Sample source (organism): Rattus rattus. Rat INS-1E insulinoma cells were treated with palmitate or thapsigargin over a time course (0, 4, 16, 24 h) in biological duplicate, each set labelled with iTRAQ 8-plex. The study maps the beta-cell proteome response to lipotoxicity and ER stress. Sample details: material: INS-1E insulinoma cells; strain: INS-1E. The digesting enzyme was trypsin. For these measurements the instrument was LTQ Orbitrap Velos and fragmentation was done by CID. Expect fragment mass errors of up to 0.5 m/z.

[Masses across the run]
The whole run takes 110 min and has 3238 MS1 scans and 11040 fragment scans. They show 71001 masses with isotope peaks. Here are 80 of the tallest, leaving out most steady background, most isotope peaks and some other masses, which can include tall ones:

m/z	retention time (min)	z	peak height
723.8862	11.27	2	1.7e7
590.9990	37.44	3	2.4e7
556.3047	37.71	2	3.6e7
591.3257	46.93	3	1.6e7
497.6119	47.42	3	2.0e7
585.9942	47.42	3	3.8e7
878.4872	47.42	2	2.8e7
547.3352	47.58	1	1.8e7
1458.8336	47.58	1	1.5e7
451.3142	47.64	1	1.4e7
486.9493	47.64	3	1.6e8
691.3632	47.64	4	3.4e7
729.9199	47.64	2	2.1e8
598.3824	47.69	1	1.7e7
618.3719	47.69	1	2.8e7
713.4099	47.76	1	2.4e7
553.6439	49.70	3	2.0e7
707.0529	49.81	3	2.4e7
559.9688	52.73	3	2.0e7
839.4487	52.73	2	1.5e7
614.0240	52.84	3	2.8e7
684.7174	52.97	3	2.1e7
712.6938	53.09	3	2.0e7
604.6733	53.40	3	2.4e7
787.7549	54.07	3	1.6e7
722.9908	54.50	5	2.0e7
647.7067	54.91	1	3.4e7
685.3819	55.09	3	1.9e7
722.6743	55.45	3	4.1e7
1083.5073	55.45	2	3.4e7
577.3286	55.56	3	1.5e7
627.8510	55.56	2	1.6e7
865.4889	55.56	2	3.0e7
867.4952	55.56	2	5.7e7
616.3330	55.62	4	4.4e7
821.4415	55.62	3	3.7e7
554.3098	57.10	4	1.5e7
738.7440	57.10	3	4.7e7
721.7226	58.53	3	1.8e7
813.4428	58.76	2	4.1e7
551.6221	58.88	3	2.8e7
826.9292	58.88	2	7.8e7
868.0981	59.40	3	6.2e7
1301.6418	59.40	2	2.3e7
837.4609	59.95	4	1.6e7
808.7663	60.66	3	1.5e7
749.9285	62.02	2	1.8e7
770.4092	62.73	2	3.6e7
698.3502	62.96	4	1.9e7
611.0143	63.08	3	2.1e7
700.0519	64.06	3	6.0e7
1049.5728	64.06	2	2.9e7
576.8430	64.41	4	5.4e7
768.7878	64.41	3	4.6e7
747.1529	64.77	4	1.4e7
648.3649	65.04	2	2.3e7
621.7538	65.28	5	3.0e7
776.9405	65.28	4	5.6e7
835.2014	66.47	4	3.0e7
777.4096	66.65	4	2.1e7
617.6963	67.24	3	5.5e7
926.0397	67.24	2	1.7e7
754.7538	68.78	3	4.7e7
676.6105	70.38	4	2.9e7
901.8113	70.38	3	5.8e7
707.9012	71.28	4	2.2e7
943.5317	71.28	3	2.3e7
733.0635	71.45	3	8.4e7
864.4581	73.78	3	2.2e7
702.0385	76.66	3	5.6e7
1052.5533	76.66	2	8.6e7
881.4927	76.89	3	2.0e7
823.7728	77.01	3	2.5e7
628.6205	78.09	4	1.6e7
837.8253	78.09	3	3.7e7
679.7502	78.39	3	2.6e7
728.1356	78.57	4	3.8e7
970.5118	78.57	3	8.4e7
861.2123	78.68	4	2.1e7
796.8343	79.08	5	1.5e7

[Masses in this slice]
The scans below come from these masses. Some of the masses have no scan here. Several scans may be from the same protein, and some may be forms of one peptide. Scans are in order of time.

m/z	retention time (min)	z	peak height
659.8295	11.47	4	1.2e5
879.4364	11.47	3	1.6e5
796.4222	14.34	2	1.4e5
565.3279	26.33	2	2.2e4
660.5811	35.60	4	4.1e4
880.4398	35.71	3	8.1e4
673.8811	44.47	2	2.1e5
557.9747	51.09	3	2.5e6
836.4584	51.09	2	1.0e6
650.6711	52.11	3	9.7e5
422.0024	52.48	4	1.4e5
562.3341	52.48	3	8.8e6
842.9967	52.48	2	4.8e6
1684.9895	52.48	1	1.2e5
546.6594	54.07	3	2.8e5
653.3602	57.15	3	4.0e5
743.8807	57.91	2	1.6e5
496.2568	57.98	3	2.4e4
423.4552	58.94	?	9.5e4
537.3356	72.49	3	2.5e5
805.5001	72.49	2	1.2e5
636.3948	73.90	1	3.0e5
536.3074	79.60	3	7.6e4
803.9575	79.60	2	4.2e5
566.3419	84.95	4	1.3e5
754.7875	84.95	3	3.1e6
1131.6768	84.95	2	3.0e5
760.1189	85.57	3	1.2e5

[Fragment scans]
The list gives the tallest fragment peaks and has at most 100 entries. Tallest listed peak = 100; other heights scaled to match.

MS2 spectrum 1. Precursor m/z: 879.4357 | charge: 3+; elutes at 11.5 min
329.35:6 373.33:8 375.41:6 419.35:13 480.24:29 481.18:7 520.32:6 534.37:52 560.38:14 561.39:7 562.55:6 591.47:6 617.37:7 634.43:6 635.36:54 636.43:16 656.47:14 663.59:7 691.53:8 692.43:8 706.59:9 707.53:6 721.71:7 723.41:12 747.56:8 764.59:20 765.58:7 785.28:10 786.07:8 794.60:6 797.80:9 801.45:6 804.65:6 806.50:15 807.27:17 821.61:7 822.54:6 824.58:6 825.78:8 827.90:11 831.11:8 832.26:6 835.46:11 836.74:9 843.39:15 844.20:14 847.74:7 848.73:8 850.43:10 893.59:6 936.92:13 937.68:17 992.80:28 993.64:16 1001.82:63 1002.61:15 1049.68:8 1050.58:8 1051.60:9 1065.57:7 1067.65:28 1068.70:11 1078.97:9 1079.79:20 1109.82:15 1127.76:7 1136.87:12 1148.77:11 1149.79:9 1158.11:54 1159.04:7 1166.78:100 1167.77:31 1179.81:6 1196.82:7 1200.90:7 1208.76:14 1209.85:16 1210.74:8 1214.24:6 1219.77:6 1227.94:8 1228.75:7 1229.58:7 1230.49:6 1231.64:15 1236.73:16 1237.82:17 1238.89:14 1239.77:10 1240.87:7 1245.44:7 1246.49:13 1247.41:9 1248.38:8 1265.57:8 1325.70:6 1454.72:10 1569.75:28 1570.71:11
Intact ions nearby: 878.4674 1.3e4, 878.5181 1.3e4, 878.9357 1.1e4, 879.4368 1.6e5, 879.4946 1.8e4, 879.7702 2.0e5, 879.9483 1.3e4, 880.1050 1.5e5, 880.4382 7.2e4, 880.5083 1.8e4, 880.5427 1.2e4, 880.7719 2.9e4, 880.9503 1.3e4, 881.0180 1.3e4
Putative peptide: (itraq8)-NTDEK(itraq8)EEDTSRNEAYAR
Chance of being right: 0.99
Ions assigned: {"b_1": 419.35, "y_4": 480.24, "y_4+i": 481.18, "b_2": 520.32, "y_9^2": 534.37, "b_3-18": 617.37, "b_3": 635.36, "b_3+i": 636.43, "y_11^2": 656.47, "b_6^2": 663.59, "y_15^3": 706.59, "y_6": 723.41, "b_4": 764.59, "b_4+i": 765.58, "b_8^2": 785.28, "y_13^2": 936.92, "y_14^2": 1001.82, "y_9": 1067.65, "y_9+i": 1068.70, "b_13^2": 1078.97, "y_16^2": 1109.82, "b_5": 1196.82, "b_16^2": 1231.64, "b_6": 1325.70, "b_7": 1454.72, "b_8": 1569.75, "b_8+i": 1570.71}

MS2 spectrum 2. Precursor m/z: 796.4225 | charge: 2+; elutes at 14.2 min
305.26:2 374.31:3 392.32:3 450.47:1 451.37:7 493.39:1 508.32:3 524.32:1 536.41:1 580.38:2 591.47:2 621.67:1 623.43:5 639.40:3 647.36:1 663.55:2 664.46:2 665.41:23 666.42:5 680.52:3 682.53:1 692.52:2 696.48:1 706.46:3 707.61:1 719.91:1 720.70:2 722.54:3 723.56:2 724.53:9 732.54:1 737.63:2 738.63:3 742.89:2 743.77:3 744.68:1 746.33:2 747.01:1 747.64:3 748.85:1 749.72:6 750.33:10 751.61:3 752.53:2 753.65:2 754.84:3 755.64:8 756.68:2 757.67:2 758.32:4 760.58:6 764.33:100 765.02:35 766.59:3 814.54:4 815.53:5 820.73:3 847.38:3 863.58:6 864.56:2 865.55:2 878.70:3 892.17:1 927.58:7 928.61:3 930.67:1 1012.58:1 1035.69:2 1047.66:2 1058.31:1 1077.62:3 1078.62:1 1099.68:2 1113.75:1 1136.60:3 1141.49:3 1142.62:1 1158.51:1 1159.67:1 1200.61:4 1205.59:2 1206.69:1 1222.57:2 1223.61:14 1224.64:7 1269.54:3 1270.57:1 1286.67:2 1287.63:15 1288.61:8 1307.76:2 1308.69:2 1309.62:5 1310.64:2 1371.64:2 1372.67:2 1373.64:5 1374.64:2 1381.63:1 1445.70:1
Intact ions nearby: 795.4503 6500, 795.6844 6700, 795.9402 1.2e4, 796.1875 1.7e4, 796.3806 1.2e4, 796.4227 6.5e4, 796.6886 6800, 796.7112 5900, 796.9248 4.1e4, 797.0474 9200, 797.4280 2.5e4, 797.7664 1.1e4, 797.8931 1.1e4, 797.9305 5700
Putative peptide: (itraq8)-STGDISM(ox)EK(itraq8)
Chance of being right: 0.90
Ions assigned: {"b_1": 392.32, "y_1": 451.37, "b_4": 665.41, "b_4+i": 666.42, "b_5-18": 760.58, "y_4": 814.54, "y_5": 927.58, "y_5+i": 928.61, "b_8": 1141.49, "b_8+i": 1142.62, "y_8": 1200.61}

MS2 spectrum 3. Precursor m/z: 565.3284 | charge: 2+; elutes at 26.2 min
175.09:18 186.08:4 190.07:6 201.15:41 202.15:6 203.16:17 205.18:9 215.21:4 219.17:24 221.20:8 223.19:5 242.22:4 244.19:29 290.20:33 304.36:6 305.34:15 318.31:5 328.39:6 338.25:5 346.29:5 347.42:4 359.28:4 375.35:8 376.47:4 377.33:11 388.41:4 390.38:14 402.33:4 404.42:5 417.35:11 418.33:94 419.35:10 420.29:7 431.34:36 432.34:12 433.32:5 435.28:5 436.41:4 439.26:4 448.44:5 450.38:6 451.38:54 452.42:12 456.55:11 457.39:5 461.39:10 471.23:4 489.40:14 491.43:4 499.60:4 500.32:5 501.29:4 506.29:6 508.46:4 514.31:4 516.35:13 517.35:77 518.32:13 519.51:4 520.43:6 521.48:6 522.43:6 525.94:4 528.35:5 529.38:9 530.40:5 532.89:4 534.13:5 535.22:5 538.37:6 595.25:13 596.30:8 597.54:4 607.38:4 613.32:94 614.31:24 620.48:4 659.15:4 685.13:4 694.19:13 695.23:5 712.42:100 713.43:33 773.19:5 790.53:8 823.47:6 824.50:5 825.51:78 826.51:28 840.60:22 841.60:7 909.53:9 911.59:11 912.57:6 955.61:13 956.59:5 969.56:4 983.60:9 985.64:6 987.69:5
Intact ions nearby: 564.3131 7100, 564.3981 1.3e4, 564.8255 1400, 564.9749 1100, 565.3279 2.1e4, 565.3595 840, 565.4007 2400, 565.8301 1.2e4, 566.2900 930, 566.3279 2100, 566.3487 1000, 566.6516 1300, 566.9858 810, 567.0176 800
Putative peptide: (itraq8)-IVPPEDR
Chance of being right: 0.99
Ions assigned: {"y_1": 175.09, "y_2": 290.20, "a_1": 390.38, "b_1": 418.33, "a_2": 489.40, "y_4": 516.35, "b_2": 517.35, "b_2+i": 518.32, "y_5": 613.32, "y_5+i": 614.31, "y_6": 712.42, "y_6+i": 713.43, "b_5": 840.60, "b_5+i": 841.60, "b_6": 955.61, "b_6+i": 956.59}

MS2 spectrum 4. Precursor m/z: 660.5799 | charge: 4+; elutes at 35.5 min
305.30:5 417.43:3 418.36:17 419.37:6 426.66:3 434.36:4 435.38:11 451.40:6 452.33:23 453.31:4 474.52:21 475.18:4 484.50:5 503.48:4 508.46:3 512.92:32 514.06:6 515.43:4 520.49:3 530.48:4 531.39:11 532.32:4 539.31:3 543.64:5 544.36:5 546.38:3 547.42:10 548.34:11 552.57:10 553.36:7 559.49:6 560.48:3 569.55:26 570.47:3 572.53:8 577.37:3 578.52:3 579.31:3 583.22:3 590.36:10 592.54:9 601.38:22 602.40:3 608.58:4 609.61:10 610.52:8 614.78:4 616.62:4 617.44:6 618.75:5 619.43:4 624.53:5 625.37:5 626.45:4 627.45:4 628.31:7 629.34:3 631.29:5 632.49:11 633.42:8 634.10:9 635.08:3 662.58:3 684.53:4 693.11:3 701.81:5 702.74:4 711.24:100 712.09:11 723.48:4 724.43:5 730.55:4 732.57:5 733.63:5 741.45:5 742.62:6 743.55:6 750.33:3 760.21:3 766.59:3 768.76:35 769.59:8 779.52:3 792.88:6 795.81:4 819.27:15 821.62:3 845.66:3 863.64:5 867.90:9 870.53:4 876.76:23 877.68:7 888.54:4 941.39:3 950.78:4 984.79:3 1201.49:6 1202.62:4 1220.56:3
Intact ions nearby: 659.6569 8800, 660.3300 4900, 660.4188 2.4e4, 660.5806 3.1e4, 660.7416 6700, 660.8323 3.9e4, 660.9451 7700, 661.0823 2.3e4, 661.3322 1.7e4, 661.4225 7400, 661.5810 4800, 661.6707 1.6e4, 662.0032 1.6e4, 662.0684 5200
Putative peptide: (itraq8)-M(ox)SDSM(ox)DTDPSVLGASK(itraq8)TTR
Chance of being right: 0.99
Ions assigned: {"b_1": 452.33, "b_1+i": 453.31, "y_11^3": 474.52, "y_12^3 or y_7^2": 512.92, "b_2": 539.31, "y_8^2": 569.55, "y_15^3": 634.10, "y_11^2": 711.24, "b_4": 741.45, "y_12^2": 768.76, "y_13^2": 819.27, "y_14^2": 876.76}

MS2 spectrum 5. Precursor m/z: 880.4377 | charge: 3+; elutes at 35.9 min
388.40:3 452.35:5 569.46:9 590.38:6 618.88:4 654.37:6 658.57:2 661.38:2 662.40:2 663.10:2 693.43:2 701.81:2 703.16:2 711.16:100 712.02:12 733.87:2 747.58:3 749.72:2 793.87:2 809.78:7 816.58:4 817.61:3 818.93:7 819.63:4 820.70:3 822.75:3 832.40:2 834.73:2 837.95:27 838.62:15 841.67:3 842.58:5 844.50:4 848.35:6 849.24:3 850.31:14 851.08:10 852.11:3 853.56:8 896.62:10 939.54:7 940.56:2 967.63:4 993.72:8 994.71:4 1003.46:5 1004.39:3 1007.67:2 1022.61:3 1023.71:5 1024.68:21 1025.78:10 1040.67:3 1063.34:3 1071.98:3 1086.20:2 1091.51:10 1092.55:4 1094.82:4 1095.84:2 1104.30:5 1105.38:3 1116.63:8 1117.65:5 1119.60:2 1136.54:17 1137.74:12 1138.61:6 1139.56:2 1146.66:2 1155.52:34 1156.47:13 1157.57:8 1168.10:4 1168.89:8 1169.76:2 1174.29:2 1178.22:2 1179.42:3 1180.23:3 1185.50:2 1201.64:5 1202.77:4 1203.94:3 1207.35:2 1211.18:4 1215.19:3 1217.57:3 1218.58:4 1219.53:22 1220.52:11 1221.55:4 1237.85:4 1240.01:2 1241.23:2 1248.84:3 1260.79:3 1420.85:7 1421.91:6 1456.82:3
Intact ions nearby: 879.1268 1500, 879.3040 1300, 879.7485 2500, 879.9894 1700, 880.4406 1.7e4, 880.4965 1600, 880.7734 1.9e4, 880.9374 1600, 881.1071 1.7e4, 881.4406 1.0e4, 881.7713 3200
Same neutral mass as scan 4, at another charge and at about the same time. The peaks in common include that scan's b_1, y_8^2 and y_11^2.
Putative peptide: (itraq8)-M(ox)SDSM(ox)DTDPSVLGASK(itraq8)TTR
Chance of being right: 0.99
Ions assigned: {"b_1": 452.35, "y_8^2": 569.46, "b_3": 654.37, "y_11^2": 711.16, "y_5": 896.62, "y_6": 967.63, "y_16^2": 993.72, "b_6": 1003.46, "b_6+i": 1004.39, "y_7-17": 1007.67, "y_7": 1024.68, "y_7+i": 1025.78, "y_8": 1137.74, "y_8+i": 1138.61, "b_8": 1219.53, "b_8+i": 1220.52, "y_11": 1420.85, "y_11+i": 1421.91}

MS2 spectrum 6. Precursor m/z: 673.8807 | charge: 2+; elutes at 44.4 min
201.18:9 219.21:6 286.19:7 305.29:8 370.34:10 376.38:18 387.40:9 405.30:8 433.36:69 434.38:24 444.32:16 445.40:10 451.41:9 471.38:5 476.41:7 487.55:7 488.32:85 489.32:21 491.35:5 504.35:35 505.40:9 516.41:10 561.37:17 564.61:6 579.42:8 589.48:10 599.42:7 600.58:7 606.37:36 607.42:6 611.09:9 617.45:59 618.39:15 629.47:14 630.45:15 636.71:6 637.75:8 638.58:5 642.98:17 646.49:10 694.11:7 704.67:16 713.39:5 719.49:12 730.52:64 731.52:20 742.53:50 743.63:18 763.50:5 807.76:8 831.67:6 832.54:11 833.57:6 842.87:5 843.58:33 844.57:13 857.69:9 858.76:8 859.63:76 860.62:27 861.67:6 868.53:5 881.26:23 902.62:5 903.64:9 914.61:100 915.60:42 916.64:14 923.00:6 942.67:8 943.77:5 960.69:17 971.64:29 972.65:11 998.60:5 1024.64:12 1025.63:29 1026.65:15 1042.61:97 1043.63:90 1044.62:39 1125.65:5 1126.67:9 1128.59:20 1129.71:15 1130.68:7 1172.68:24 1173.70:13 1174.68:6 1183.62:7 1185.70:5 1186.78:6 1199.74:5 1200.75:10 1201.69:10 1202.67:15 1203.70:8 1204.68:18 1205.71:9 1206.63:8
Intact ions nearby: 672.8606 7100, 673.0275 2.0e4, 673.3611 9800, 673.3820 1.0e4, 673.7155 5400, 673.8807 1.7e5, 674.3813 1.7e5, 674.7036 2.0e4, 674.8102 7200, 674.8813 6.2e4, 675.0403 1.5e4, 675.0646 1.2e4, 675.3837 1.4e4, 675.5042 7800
Putative peptide: (itraq8)-QAILETPDR
Chance of being right: 0.99
Ions assigned: {"y_3": 387.40, "a_1": 405.30, "b_1": 433.36, "b_1+i": 434.38, "y_4-17": 471.38, "a_2": 476.41, "y_4": 488.32, "y_4+i": 489.32, "b_2": 504.35, "b_2+i": 505.40, "a_3": 589.48, "b_3 or y_5": 617.45, "y_6 or b_4": 730.52, "a_5": 831.67, "y_7": 843.58, "y_7+i": 844.57, "b_5": 859.63, "b_5+i": 860.62, "y_8": 914.61, "y_8+i": 915.60, "b_6-18": 942.67, "b_6": 960.69, "b_8": 1172.68, "b_8+i": 1173.70}

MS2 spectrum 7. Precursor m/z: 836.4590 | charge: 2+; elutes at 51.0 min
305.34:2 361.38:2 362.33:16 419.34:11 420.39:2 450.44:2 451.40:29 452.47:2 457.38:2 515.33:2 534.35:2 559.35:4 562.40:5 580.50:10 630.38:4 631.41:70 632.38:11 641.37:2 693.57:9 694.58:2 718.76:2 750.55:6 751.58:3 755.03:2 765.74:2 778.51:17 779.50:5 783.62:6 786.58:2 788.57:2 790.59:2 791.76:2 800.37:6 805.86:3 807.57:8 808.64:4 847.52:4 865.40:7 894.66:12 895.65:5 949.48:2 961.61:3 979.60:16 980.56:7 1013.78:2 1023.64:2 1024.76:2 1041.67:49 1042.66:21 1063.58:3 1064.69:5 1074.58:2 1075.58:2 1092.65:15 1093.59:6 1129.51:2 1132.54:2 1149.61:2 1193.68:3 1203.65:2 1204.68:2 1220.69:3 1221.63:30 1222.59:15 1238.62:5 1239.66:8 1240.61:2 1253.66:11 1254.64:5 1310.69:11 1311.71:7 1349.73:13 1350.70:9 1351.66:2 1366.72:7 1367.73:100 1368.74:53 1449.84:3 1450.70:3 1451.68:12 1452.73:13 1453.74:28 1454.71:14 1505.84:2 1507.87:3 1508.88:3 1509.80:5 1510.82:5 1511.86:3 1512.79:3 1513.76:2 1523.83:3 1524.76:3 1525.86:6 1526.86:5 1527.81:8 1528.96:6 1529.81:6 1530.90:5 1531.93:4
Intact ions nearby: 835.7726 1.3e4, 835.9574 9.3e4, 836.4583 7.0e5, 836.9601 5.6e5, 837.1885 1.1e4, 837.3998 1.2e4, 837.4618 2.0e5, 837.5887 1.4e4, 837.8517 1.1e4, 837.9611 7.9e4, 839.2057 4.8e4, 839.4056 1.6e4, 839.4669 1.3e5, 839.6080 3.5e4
Putative peptide: (itraq8)-GGPDFSNLEK(itraq8)
Chance of being right: 0.99
Ions assigned: {"b_1": 362.33, "b_2": 419.34, "b_2+i": 420.39, "y_1": 451.40, "y_1+i": 452.47, "y_2-18": 562.40, "y_2": 580.50, "b_4": 631.41, "b_4+i": 632.38, "y_3": 693.57, "y_3+i": 694.58, "b_5": 778.51, "b_5+i": 779.50, "y_4-17": 790.59, "y_4": 807.57, "y_4+i": 808.64, "b_6-18": 847.52, "b_6": 865.40, "y_5": 894.66, "y_5+i": 895.65, "b_7-18": 961.61, "b_7": 979.60, "b_7+i": 980.56, "y_6-18": 1023.64, "y_6": 1041.67, "y_6+i": 1042.66, "a_8": 1064.69, "b_8-17": 1075.58, "b_8": 1092.65, "b_8+i": 1093.59, "a_9": 1193.68, "b_9-18": 1203.65, "b_9": 1221.63, "b_9+i": 1222.59, "y_8": 1253.66, "y_8+i": 1254.64, "y_9": 1310.69, "y_9+i": 1311.71}

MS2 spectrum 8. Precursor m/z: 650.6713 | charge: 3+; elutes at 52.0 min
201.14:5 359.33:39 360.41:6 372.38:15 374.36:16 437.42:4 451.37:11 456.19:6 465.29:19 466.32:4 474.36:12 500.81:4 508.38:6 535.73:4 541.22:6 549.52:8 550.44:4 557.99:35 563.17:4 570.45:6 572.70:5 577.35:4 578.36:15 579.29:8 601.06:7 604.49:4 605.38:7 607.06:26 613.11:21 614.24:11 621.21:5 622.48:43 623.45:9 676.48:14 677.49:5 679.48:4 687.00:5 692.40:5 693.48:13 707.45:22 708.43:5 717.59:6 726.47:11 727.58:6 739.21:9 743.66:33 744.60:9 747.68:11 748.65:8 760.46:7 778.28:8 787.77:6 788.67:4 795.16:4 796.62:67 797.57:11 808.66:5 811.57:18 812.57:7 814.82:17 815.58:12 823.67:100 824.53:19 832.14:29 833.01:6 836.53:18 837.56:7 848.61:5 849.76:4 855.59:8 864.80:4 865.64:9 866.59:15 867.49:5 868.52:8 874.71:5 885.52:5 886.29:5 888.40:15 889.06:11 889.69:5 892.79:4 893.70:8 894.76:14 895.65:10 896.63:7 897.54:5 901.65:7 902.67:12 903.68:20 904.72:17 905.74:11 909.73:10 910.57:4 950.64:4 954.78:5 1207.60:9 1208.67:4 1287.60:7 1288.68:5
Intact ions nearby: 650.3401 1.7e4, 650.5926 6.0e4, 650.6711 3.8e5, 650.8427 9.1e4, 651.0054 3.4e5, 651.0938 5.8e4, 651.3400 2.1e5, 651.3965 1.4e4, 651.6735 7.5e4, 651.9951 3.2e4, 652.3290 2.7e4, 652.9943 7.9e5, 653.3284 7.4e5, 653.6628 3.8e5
Putative peptide: (itraq8)-C(cam)LEENQELRDAIR
Chance of being right: 0.99
Ions assigned: {"y_3": 359.33, "y_3+i": 360.41, "y_6^2 or y_9^3": 372.38, "b_1": 465.29, "b_1+i": 466.32, "y_4": 474.36, "y_8^2": 500.81, "y_9^2": 557.99, "b_2": 578.36, "b_7^2": 604.49, "y_10^2": 622.48, "a_3": 679.48, "y_11^2": 687.00, "b_3": 707.45, "b_3+i": 708.43, "y_6-17": 726.47, "y_6-17+i": 727.58, "b_9^2": 739.21, "y_12^2 or y_6": 743.66, "b_10^2": 796.62, "b_11^2": 832.14, "b_4": 836.53, "b_4+i": 837.56, "y_7-17": 855.59, "b_12^2": 888.40, "b_5": 950.64, "b_7": 1207.60, "b_7+i": 1208.67}

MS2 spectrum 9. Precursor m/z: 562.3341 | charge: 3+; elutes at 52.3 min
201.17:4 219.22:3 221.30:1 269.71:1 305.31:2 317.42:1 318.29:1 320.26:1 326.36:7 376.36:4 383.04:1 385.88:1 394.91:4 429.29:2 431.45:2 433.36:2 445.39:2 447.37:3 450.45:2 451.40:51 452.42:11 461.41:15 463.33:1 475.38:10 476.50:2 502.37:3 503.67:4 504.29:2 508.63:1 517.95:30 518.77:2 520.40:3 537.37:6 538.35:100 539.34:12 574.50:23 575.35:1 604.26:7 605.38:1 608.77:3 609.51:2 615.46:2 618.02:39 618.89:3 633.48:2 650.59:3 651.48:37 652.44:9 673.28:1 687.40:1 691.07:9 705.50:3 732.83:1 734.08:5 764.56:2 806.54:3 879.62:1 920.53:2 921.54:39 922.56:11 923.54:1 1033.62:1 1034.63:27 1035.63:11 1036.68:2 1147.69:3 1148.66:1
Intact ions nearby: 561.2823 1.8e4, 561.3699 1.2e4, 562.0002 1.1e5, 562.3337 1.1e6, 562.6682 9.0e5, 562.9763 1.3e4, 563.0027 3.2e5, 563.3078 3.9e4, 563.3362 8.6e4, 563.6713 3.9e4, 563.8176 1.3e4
Putative peptide: (itraq8)-AVETTDIISK(itraq8)
Chance of being right: 0.99
Ions assigned: {"y_3^2": 326.36, "b_1": 376.36, "b_5-18^2": 394.91, "a_2": 447.37, "y_1": 451.40, "y_1+i": 452.42, "b_6^2": 461.41, "b_2": 475.38, "b_2+i": 476.50, "b_7^2": 517.95, "y_2-18": 520.40, "y_2": 538.35, "y_2+i": 539.34, "b_8^2": 574.50, "b_9^2": 618.02, "y_3-18": 633.48, "y_3": 651.48, "y_3+i": 652.44, "b_4": 705.50, "y_4": 764.56, "b_5": 806.54, "y_5": 879.62, "b_6": 921.54, "b_6+i": 922.56, "b_7": 1034.63, "b_7+i": 1035.63, "b_8": 1147.69, "b_8+i": 1148.66}

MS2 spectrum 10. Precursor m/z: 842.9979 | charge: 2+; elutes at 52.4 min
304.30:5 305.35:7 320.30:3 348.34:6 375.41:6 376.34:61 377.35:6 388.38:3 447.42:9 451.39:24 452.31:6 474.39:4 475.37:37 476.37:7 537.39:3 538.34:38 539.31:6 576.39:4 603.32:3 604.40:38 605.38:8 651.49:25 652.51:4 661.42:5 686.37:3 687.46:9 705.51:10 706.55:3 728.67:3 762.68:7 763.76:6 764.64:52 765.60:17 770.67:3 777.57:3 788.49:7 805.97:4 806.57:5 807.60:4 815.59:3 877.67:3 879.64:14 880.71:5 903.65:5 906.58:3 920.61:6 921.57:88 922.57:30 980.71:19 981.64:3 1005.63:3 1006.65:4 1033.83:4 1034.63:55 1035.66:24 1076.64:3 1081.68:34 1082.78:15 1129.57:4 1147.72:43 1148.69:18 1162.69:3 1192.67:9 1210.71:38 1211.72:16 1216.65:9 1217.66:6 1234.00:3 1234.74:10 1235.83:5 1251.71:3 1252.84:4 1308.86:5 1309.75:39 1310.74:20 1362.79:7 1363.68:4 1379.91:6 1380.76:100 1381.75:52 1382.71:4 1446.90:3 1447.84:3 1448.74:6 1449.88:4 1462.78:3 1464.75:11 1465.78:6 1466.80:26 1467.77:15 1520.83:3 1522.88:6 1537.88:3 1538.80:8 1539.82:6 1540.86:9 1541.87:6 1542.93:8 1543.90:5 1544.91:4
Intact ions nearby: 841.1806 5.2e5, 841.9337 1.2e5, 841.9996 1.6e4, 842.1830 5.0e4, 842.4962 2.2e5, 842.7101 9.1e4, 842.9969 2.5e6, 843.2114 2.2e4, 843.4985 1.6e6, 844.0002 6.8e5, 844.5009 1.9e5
Same neutral mass as scan 9, at another charge and at about the same time. The peaks in common include that scan's b_6, b_7, b_8, y_1, y_2, y_3, y_4 and y_5.
Putative peptide: (itraq8)-AVETTDIISK(itraq8)
Chance of being right: 0.99
Ions assigned: {"a_1": 348.34, "b_1": 376.34, "b_1+i": 377.35, "a_2": 447.42, "y_1": 451.39, "y_1+i": 452.31, "b_2": 475.37, "b_2+i": 476.37, "y_2": 538.34, "y_2+i": 539.31, "a_3": 576.39, "b_3": 604.40, "b_3+i": 605.38, "y_3": 651.49, "y_3+i": 652.51, "b_4-18": 687.46, "b_4": 705.51, "b_4+i": 706.55, "y_4": 764.64, "y_4+i": 765.60, "b_5-18": 788.49, "b_5": 806.57, "y_5": 879.64, "y_5+i": 880.71, "b_6": 921.57, "b_6+i": 922.57, "y_6": 980.71, "y_6+i": 981.64, "a_7": 1006.65, "b_7": 1034.63, "b_7+i": 1035.66, "y_7": 1081.68, "y_7+i": 1082.78, "b_8": 1147.72, "b_8+i": 1148.69, "y_8-18": 1192.67, "y_8": 1210.71, "y_8+i": 1211.72, "b_9-18": 1216.65, "b_9-18+i": 1217.66, "b_9": 1234.74, "b_9+i": 1235.83, "y_9": 1309.75, "y_9+i": 1310.74}

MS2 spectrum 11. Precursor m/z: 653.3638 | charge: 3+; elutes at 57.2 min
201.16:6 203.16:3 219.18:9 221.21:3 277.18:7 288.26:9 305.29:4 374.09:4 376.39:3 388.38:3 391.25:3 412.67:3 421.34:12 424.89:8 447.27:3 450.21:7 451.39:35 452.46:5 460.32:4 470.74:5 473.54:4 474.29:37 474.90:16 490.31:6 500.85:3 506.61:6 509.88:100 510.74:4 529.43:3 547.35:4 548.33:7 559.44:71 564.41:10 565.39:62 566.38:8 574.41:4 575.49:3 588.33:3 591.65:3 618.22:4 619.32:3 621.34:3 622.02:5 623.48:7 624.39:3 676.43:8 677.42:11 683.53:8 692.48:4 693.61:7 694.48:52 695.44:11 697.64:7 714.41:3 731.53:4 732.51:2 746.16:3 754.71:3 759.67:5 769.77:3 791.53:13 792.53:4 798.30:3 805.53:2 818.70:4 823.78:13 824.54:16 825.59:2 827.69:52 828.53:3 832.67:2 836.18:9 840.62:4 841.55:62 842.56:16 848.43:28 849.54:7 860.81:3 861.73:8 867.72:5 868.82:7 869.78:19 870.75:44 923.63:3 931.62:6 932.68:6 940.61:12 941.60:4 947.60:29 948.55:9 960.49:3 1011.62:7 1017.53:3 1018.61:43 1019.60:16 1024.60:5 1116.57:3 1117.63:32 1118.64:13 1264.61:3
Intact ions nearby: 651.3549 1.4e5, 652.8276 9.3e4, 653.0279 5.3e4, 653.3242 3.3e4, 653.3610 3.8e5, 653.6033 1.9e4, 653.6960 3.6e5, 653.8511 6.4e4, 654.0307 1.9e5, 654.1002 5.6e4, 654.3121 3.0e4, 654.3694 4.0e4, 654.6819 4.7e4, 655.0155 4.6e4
Putative peptide: (itraq8)-GQSDVGVAVFENK(itraq8)
Chance of being right: 0.99
Ions assigned: {"y_4^2": 421.34, "y_1": 451.39, "y_1+i": 452.46, "b_7^2": 474.29, "b_2": 490.31, "b_8^2": 509.88, "b_9^2": 559.44, "y_2": 565.39, "y_2+i": 566.38, "y_3-18": 676.43, "y_3-17": 677.42, "b_4": 692.48, "y_3": 694.48, "y_3+i": 695.44, "b_5": 791.53, "b_5+i": 792.53, "y_4-17": 824.54, "y_4-17+i": 825.59, "y_4": 841.55, "y_4+i": 842.56, "b_6": 848.43, "b_6+i": 849.54, "y_5": 940.61, "y_5+i": 941.60, "b_7": 947.60, "b_7+i": 948.55, "y_6": 1011.62, "b_8": 1018.61, "b_8+i": 1019.60, "b_9": 1117.63, "b_9+i": 1118.64}

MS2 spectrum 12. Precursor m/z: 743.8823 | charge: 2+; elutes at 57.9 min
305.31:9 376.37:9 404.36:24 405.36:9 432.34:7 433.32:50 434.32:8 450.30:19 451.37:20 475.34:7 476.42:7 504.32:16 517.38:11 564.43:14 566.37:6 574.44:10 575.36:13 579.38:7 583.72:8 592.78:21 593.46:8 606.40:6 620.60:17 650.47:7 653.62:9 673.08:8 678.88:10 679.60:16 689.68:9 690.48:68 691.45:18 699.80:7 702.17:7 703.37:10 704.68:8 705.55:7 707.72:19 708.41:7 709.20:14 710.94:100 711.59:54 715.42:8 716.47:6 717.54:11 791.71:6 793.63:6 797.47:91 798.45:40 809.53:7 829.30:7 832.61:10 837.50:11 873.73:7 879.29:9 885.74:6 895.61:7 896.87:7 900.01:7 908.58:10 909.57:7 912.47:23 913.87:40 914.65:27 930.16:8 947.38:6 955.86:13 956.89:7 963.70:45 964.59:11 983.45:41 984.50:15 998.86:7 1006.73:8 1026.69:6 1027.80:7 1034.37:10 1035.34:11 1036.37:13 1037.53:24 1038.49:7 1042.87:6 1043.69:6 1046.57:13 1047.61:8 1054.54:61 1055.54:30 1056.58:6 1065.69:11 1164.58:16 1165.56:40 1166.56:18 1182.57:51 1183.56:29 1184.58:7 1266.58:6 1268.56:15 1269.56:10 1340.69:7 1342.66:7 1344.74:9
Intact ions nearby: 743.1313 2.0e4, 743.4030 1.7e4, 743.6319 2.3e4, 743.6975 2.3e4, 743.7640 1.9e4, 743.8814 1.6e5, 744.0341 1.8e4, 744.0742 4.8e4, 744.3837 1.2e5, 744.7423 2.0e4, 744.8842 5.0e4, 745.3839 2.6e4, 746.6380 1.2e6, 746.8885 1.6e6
Putative peptide: (itraq8)-QAADFAEQFR
Chance of being right: 0.99
Ions assigned: {"y_3-18": 432.34, "b_1": 433.32, "b_1+i": 434.32, "y_3": 450.30, "b_2": 504.32, "b_3": 575.36, "y_4": 579.38, "y_5": 650.47, "b_4": 690.48, "b_4+i": 691.45, "y_6": 797.47, "y_6+i": 798.45, "a_5": 809.53, "b_5": 837.50, "b_6": 908.58, "b_6+i": 909.57, "y_7": 912.47, "y_8": 983.45, "y_8+i": 984.50, "b_7": 1037.53, "b_7+i": 1038.49, "y_9": 1054.54, "y_9+i": 1055.54, "b_8": 1165.56, "b_8+i": 1166.56}

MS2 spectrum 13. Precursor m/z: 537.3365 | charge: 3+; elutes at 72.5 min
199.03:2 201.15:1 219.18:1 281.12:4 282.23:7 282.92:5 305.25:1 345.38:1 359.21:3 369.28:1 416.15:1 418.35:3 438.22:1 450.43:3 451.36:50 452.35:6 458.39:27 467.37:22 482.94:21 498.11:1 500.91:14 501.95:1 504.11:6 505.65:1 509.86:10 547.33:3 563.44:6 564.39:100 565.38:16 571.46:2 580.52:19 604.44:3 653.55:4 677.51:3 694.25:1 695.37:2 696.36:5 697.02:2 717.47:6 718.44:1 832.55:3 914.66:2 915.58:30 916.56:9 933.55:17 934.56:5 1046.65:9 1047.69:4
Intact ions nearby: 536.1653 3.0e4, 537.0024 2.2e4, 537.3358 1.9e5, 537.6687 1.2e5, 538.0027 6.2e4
Putative peptide: (itraq8)-LEGIDTILK(itraq8)
Chance of being right: 0.99
Ions assigned: {"y_2^2": 282.92, "b_4^2": 359.21, "b_1": 418.35, "y_1": 451.36, "y_1+i": 452.35, "b_6-18^2": 458.39, "b_6^2": 467.37, "y_6^2": 504.11, "b_2": 547.33, "y_2": 564.39, "y_2+i": 565.38, "b_8-18^2": 571.46, "b_8^2": 580.52, "b_3": 604.44, "y_3": 677.51, "b_4": 717.47, "b_4+i": 718.44, "b_5": 832.55, "b_6-18": 915.58, "b_6-18+i": 916.56, "b_6": 933.55, "b_6+i": 934.56, "b_7": 1046.65, "b_7+i": 1047.69}

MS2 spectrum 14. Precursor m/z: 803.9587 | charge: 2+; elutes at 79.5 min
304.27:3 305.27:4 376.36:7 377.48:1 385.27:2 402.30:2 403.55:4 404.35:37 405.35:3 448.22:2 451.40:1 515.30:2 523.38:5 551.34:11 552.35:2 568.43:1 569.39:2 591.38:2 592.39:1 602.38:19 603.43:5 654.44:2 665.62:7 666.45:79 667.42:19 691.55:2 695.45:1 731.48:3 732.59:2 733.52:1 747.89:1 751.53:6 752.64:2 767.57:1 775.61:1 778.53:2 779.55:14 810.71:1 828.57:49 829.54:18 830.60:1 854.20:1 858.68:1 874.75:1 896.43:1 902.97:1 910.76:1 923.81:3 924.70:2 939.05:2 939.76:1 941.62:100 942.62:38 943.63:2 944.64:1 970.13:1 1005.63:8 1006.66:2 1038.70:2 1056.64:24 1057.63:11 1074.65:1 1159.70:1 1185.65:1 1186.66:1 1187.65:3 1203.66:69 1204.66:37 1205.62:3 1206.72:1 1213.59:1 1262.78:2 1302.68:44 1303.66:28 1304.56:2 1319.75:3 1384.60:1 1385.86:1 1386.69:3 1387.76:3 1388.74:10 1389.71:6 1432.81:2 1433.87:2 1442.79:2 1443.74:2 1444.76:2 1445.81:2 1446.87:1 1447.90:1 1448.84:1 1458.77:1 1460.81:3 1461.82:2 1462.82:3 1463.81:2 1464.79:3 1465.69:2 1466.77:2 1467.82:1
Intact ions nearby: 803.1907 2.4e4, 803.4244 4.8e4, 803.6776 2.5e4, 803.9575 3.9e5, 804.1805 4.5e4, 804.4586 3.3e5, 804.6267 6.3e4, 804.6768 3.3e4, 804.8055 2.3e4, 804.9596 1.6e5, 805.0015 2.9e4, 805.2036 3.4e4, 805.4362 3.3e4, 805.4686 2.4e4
Putative peptide: (itraq8)-VFDLPESLGGIR
Chance of being right: 0.99
Ions assigned: {"a_1": 376.36, "b_1": 404.35, "b_1+i": 405.35, "a_2": 523.38, "b_2": 551.34, "b_2+i": 552.35, "y_6 or y_11^2": 602.38, "b_3": 666.45, "b_3+i": 667.42, "y_7": 731.48, "y_7+i": 732.59, "a_4": 751.53, "b_4": 779.55, "y_8": 828.57, "y_8+i": 829.54, "y_9": 941.62, "y_9+i": 942.62, "b_6": 1005.63, "b_6+i": 1006.66, "y_10": 1056.64, "y_10+i": 1057.63, "b_8-18": 1187.65, "y_11": 1203.66, "y_11+i": 1204.66, "b_10": 1319.75}

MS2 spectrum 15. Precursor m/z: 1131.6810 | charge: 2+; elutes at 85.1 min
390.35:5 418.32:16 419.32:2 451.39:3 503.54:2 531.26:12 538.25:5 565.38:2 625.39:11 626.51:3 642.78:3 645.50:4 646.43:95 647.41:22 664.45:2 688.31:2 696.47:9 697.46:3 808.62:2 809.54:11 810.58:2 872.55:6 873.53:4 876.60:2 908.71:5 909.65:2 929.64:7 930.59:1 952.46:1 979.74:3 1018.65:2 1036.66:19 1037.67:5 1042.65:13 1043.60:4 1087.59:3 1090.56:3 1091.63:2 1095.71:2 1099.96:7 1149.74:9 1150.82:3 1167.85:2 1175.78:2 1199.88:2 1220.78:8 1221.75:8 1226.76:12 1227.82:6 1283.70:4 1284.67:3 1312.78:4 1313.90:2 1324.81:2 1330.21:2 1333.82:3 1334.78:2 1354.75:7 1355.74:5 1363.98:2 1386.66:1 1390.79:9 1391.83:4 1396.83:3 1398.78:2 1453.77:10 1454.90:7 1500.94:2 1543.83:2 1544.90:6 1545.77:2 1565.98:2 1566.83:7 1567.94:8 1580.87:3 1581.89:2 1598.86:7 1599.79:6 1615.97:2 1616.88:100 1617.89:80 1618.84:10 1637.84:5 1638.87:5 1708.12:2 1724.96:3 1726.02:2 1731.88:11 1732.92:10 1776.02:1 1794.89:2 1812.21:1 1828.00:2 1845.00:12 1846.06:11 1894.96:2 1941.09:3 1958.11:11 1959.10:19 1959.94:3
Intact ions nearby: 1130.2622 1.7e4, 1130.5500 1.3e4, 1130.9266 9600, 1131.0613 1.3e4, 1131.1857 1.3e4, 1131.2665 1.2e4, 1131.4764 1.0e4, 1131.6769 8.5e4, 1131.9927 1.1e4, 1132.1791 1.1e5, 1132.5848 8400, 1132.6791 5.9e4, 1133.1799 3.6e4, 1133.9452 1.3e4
Putative peptide: (itraq8)-ILDPEGLALGAVIASSK(itraq8)
Chance of being right: 0.99
Ions assigned: {"a_1": 390.35, "b_1": 418.32, "b_1+i": 419.32, "y_1": 451.39, "b_2": 531.26, "y_2": 538.25, "y_3": 625.39, "y_3+i": 626.51, "b_3": 646.43, "b_3+i": 647.41, "y_4": 696.47, "y_4+i": 697.46, "y_5": 809.54, "y_5+i": 810.58, "b_5": 872.55, "b_5+i": 873.53, "y_6": 908.71, "y_6+i": 909.65, "b_6": 929.64, "b_6+i": 930.59, "y_7": 979.74, "y_8-18": 1018.65, "y_8": 1036.66, "y_8+i": 1037.67, "b_7": 1042.65, "b_7+i": 1043.60, "y_9": 1149.74, "y_9+i": 1150.82, "y_10": 1220.78, "y_10+i": 1221.75, "b_9": 1226.76, "b_9+i": 1227.82, "b_10": 1283.70, "b_10+i": 1284.67, "y_11": 1333.82, "y_11+i": 1334.78, "b_11": 1354.75, "b_11+i": 1355.74, "y_12": 1390.79, "y_12+i": 1391.83, "b_12": 1453.77, "b_12+i": 1454.90, "b_13": 1566.83, "b_13+i": 1567.94, "y_14": 1616.88, "y_14+i": 1617.89, "b_15": 1724.96, "b_15+i": 1726.02, "y_15": 1731.88, "y_15+i": 1732.92, "y_16": 1845.00, "y_16+i": 1846.06}

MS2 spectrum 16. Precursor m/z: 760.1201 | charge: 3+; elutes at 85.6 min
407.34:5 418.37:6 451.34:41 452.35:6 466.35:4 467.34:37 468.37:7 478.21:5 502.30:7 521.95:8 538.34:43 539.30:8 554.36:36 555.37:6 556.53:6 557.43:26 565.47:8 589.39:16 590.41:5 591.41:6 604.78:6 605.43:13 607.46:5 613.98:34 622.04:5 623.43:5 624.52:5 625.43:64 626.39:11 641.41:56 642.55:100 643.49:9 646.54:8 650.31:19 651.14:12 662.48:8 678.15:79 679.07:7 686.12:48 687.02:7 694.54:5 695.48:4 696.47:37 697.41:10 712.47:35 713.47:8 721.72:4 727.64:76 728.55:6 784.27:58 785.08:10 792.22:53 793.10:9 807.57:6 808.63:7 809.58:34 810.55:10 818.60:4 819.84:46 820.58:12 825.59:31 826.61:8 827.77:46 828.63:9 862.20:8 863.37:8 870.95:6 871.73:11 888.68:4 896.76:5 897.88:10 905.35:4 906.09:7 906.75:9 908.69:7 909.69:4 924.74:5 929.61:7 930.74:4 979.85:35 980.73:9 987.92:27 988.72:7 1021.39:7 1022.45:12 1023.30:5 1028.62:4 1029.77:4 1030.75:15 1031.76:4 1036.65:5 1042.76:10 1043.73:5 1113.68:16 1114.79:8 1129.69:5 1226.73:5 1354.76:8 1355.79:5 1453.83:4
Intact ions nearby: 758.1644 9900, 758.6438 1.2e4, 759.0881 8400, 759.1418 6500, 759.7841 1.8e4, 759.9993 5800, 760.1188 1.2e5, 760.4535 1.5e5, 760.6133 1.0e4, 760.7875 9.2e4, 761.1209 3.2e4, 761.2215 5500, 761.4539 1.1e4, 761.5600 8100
Putative peptide: unidentified

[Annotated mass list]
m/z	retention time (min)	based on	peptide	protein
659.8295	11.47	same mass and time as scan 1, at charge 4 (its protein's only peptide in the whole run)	(itraq8)-NTDEK(itraq8)EEDTSRNEAYAR	Nol8 (rests on one peptide)
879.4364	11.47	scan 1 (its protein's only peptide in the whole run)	(itraq8)-NTDEK(itraq8)EEDTSRNEAYAR	Nol8 (rests on one peptide)
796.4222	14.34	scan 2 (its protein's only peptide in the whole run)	(itraq8)-STGDISM(ox)EK(itraq8)	Pkn1 (rests on one peptide)
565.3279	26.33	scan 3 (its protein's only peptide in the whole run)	(itraq8)-IVPPEDR	Ndufaf4 (rests on one peptide)
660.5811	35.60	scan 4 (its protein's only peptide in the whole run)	(itraq8)-M(ox)SDSM(ox)DTDPSVLGASK(itraq8)TTR	Rab3b (rests on one peptide)
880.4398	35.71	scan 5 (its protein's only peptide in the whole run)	(itraq8)-M(ox)SDSM(ox)DTDPSVLGASK(itraq8)TTR	Rab3b (rests on one peptide)
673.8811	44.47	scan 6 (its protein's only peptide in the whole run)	(itraq8)-QAILETPDR	Foxp4 (rests on one peptide)
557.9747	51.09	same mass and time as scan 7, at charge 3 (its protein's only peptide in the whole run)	(itraq8)-GGPDFSNLEK(itraq8)	Nudcd2 (rests on one peptide)
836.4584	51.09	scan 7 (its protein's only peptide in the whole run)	(itraq8)-GGPDFSNLEK(itraq8)	Nudcd2 (rests on one peptide)
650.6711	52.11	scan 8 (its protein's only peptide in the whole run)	(itraq8)-C(cam)LEENQELRDAIR	Ikbkg (rests on one peptide)
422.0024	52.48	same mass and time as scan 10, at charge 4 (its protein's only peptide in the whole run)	(itraq8)-AVETTDIISK(itraq8)	Pgam5 (rests on one peptide)
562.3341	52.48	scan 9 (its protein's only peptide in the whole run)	(itraq8)-AVETTDIISK(itraq8)	Pgam5 (rests on one peptide)
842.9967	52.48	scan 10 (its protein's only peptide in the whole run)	(itraq8)-AVETTDIISK(itraq8)	Pgam5 (rests on one peptide)
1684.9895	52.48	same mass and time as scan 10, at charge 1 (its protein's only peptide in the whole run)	(itraq8)-AVETTDIISK(itraq8)	Pgam5 (rests on one peptide)
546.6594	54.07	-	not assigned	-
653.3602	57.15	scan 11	(itraq8)-GQSDVGVAVFENK(itraq8)	Klhl13
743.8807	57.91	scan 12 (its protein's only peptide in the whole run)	(itraq8)-QAADFAEQFR	Cdkn2aipnl (rests on one peptide)
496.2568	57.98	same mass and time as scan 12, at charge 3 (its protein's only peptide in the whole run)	(itraq8)-QAADFAEQFR	Cdkn2aipnl (rests on one peptide)
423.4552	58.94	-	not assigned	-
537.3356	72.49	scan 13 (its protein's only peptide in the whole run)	(itraq8)-LEGIDTILK(itraq8)	Herc2 (rests on one peptide)
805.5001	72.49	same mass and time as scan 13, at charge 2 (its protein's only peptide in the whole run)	(itraq8)-LEGIDTILK(itraq8)	Herc2 (rests on one peptide)
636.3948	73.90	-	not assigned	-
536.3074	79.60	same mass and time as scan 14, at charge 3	(itraq8)-VFDLPESLGGIR	Klhl13
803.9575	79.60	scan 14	(itraq8)-VFDLPESLGGIR	Klhl13
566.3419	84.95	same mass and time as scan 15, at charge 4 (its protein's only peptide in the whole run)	(itraq8)-ILDPEGLALGAVIASSK(itraq8)	Ftsj3 (rests on one peptide)
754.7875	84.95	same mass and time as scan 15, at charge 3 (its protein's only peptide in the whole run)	(itraq8)-ILDPEGLALGAVIASSK(itraq8)	Ftsj3 (rests on one peptide)
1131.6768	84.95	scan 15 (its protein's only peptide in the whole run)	(itraq8)-ILDPEGLALGAVIASSK(itraq8)	Ftsj3 (rests on one peptide)
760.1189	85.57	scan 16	not assigned	-

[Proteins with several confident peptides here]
- Scans 11 and 14: 2 peptides of Kelch-like family member 13 (Klhl13, F1LM44, Rattus norvegicus). These scans cover residues 581-593 and 624-635 of its 660 residues.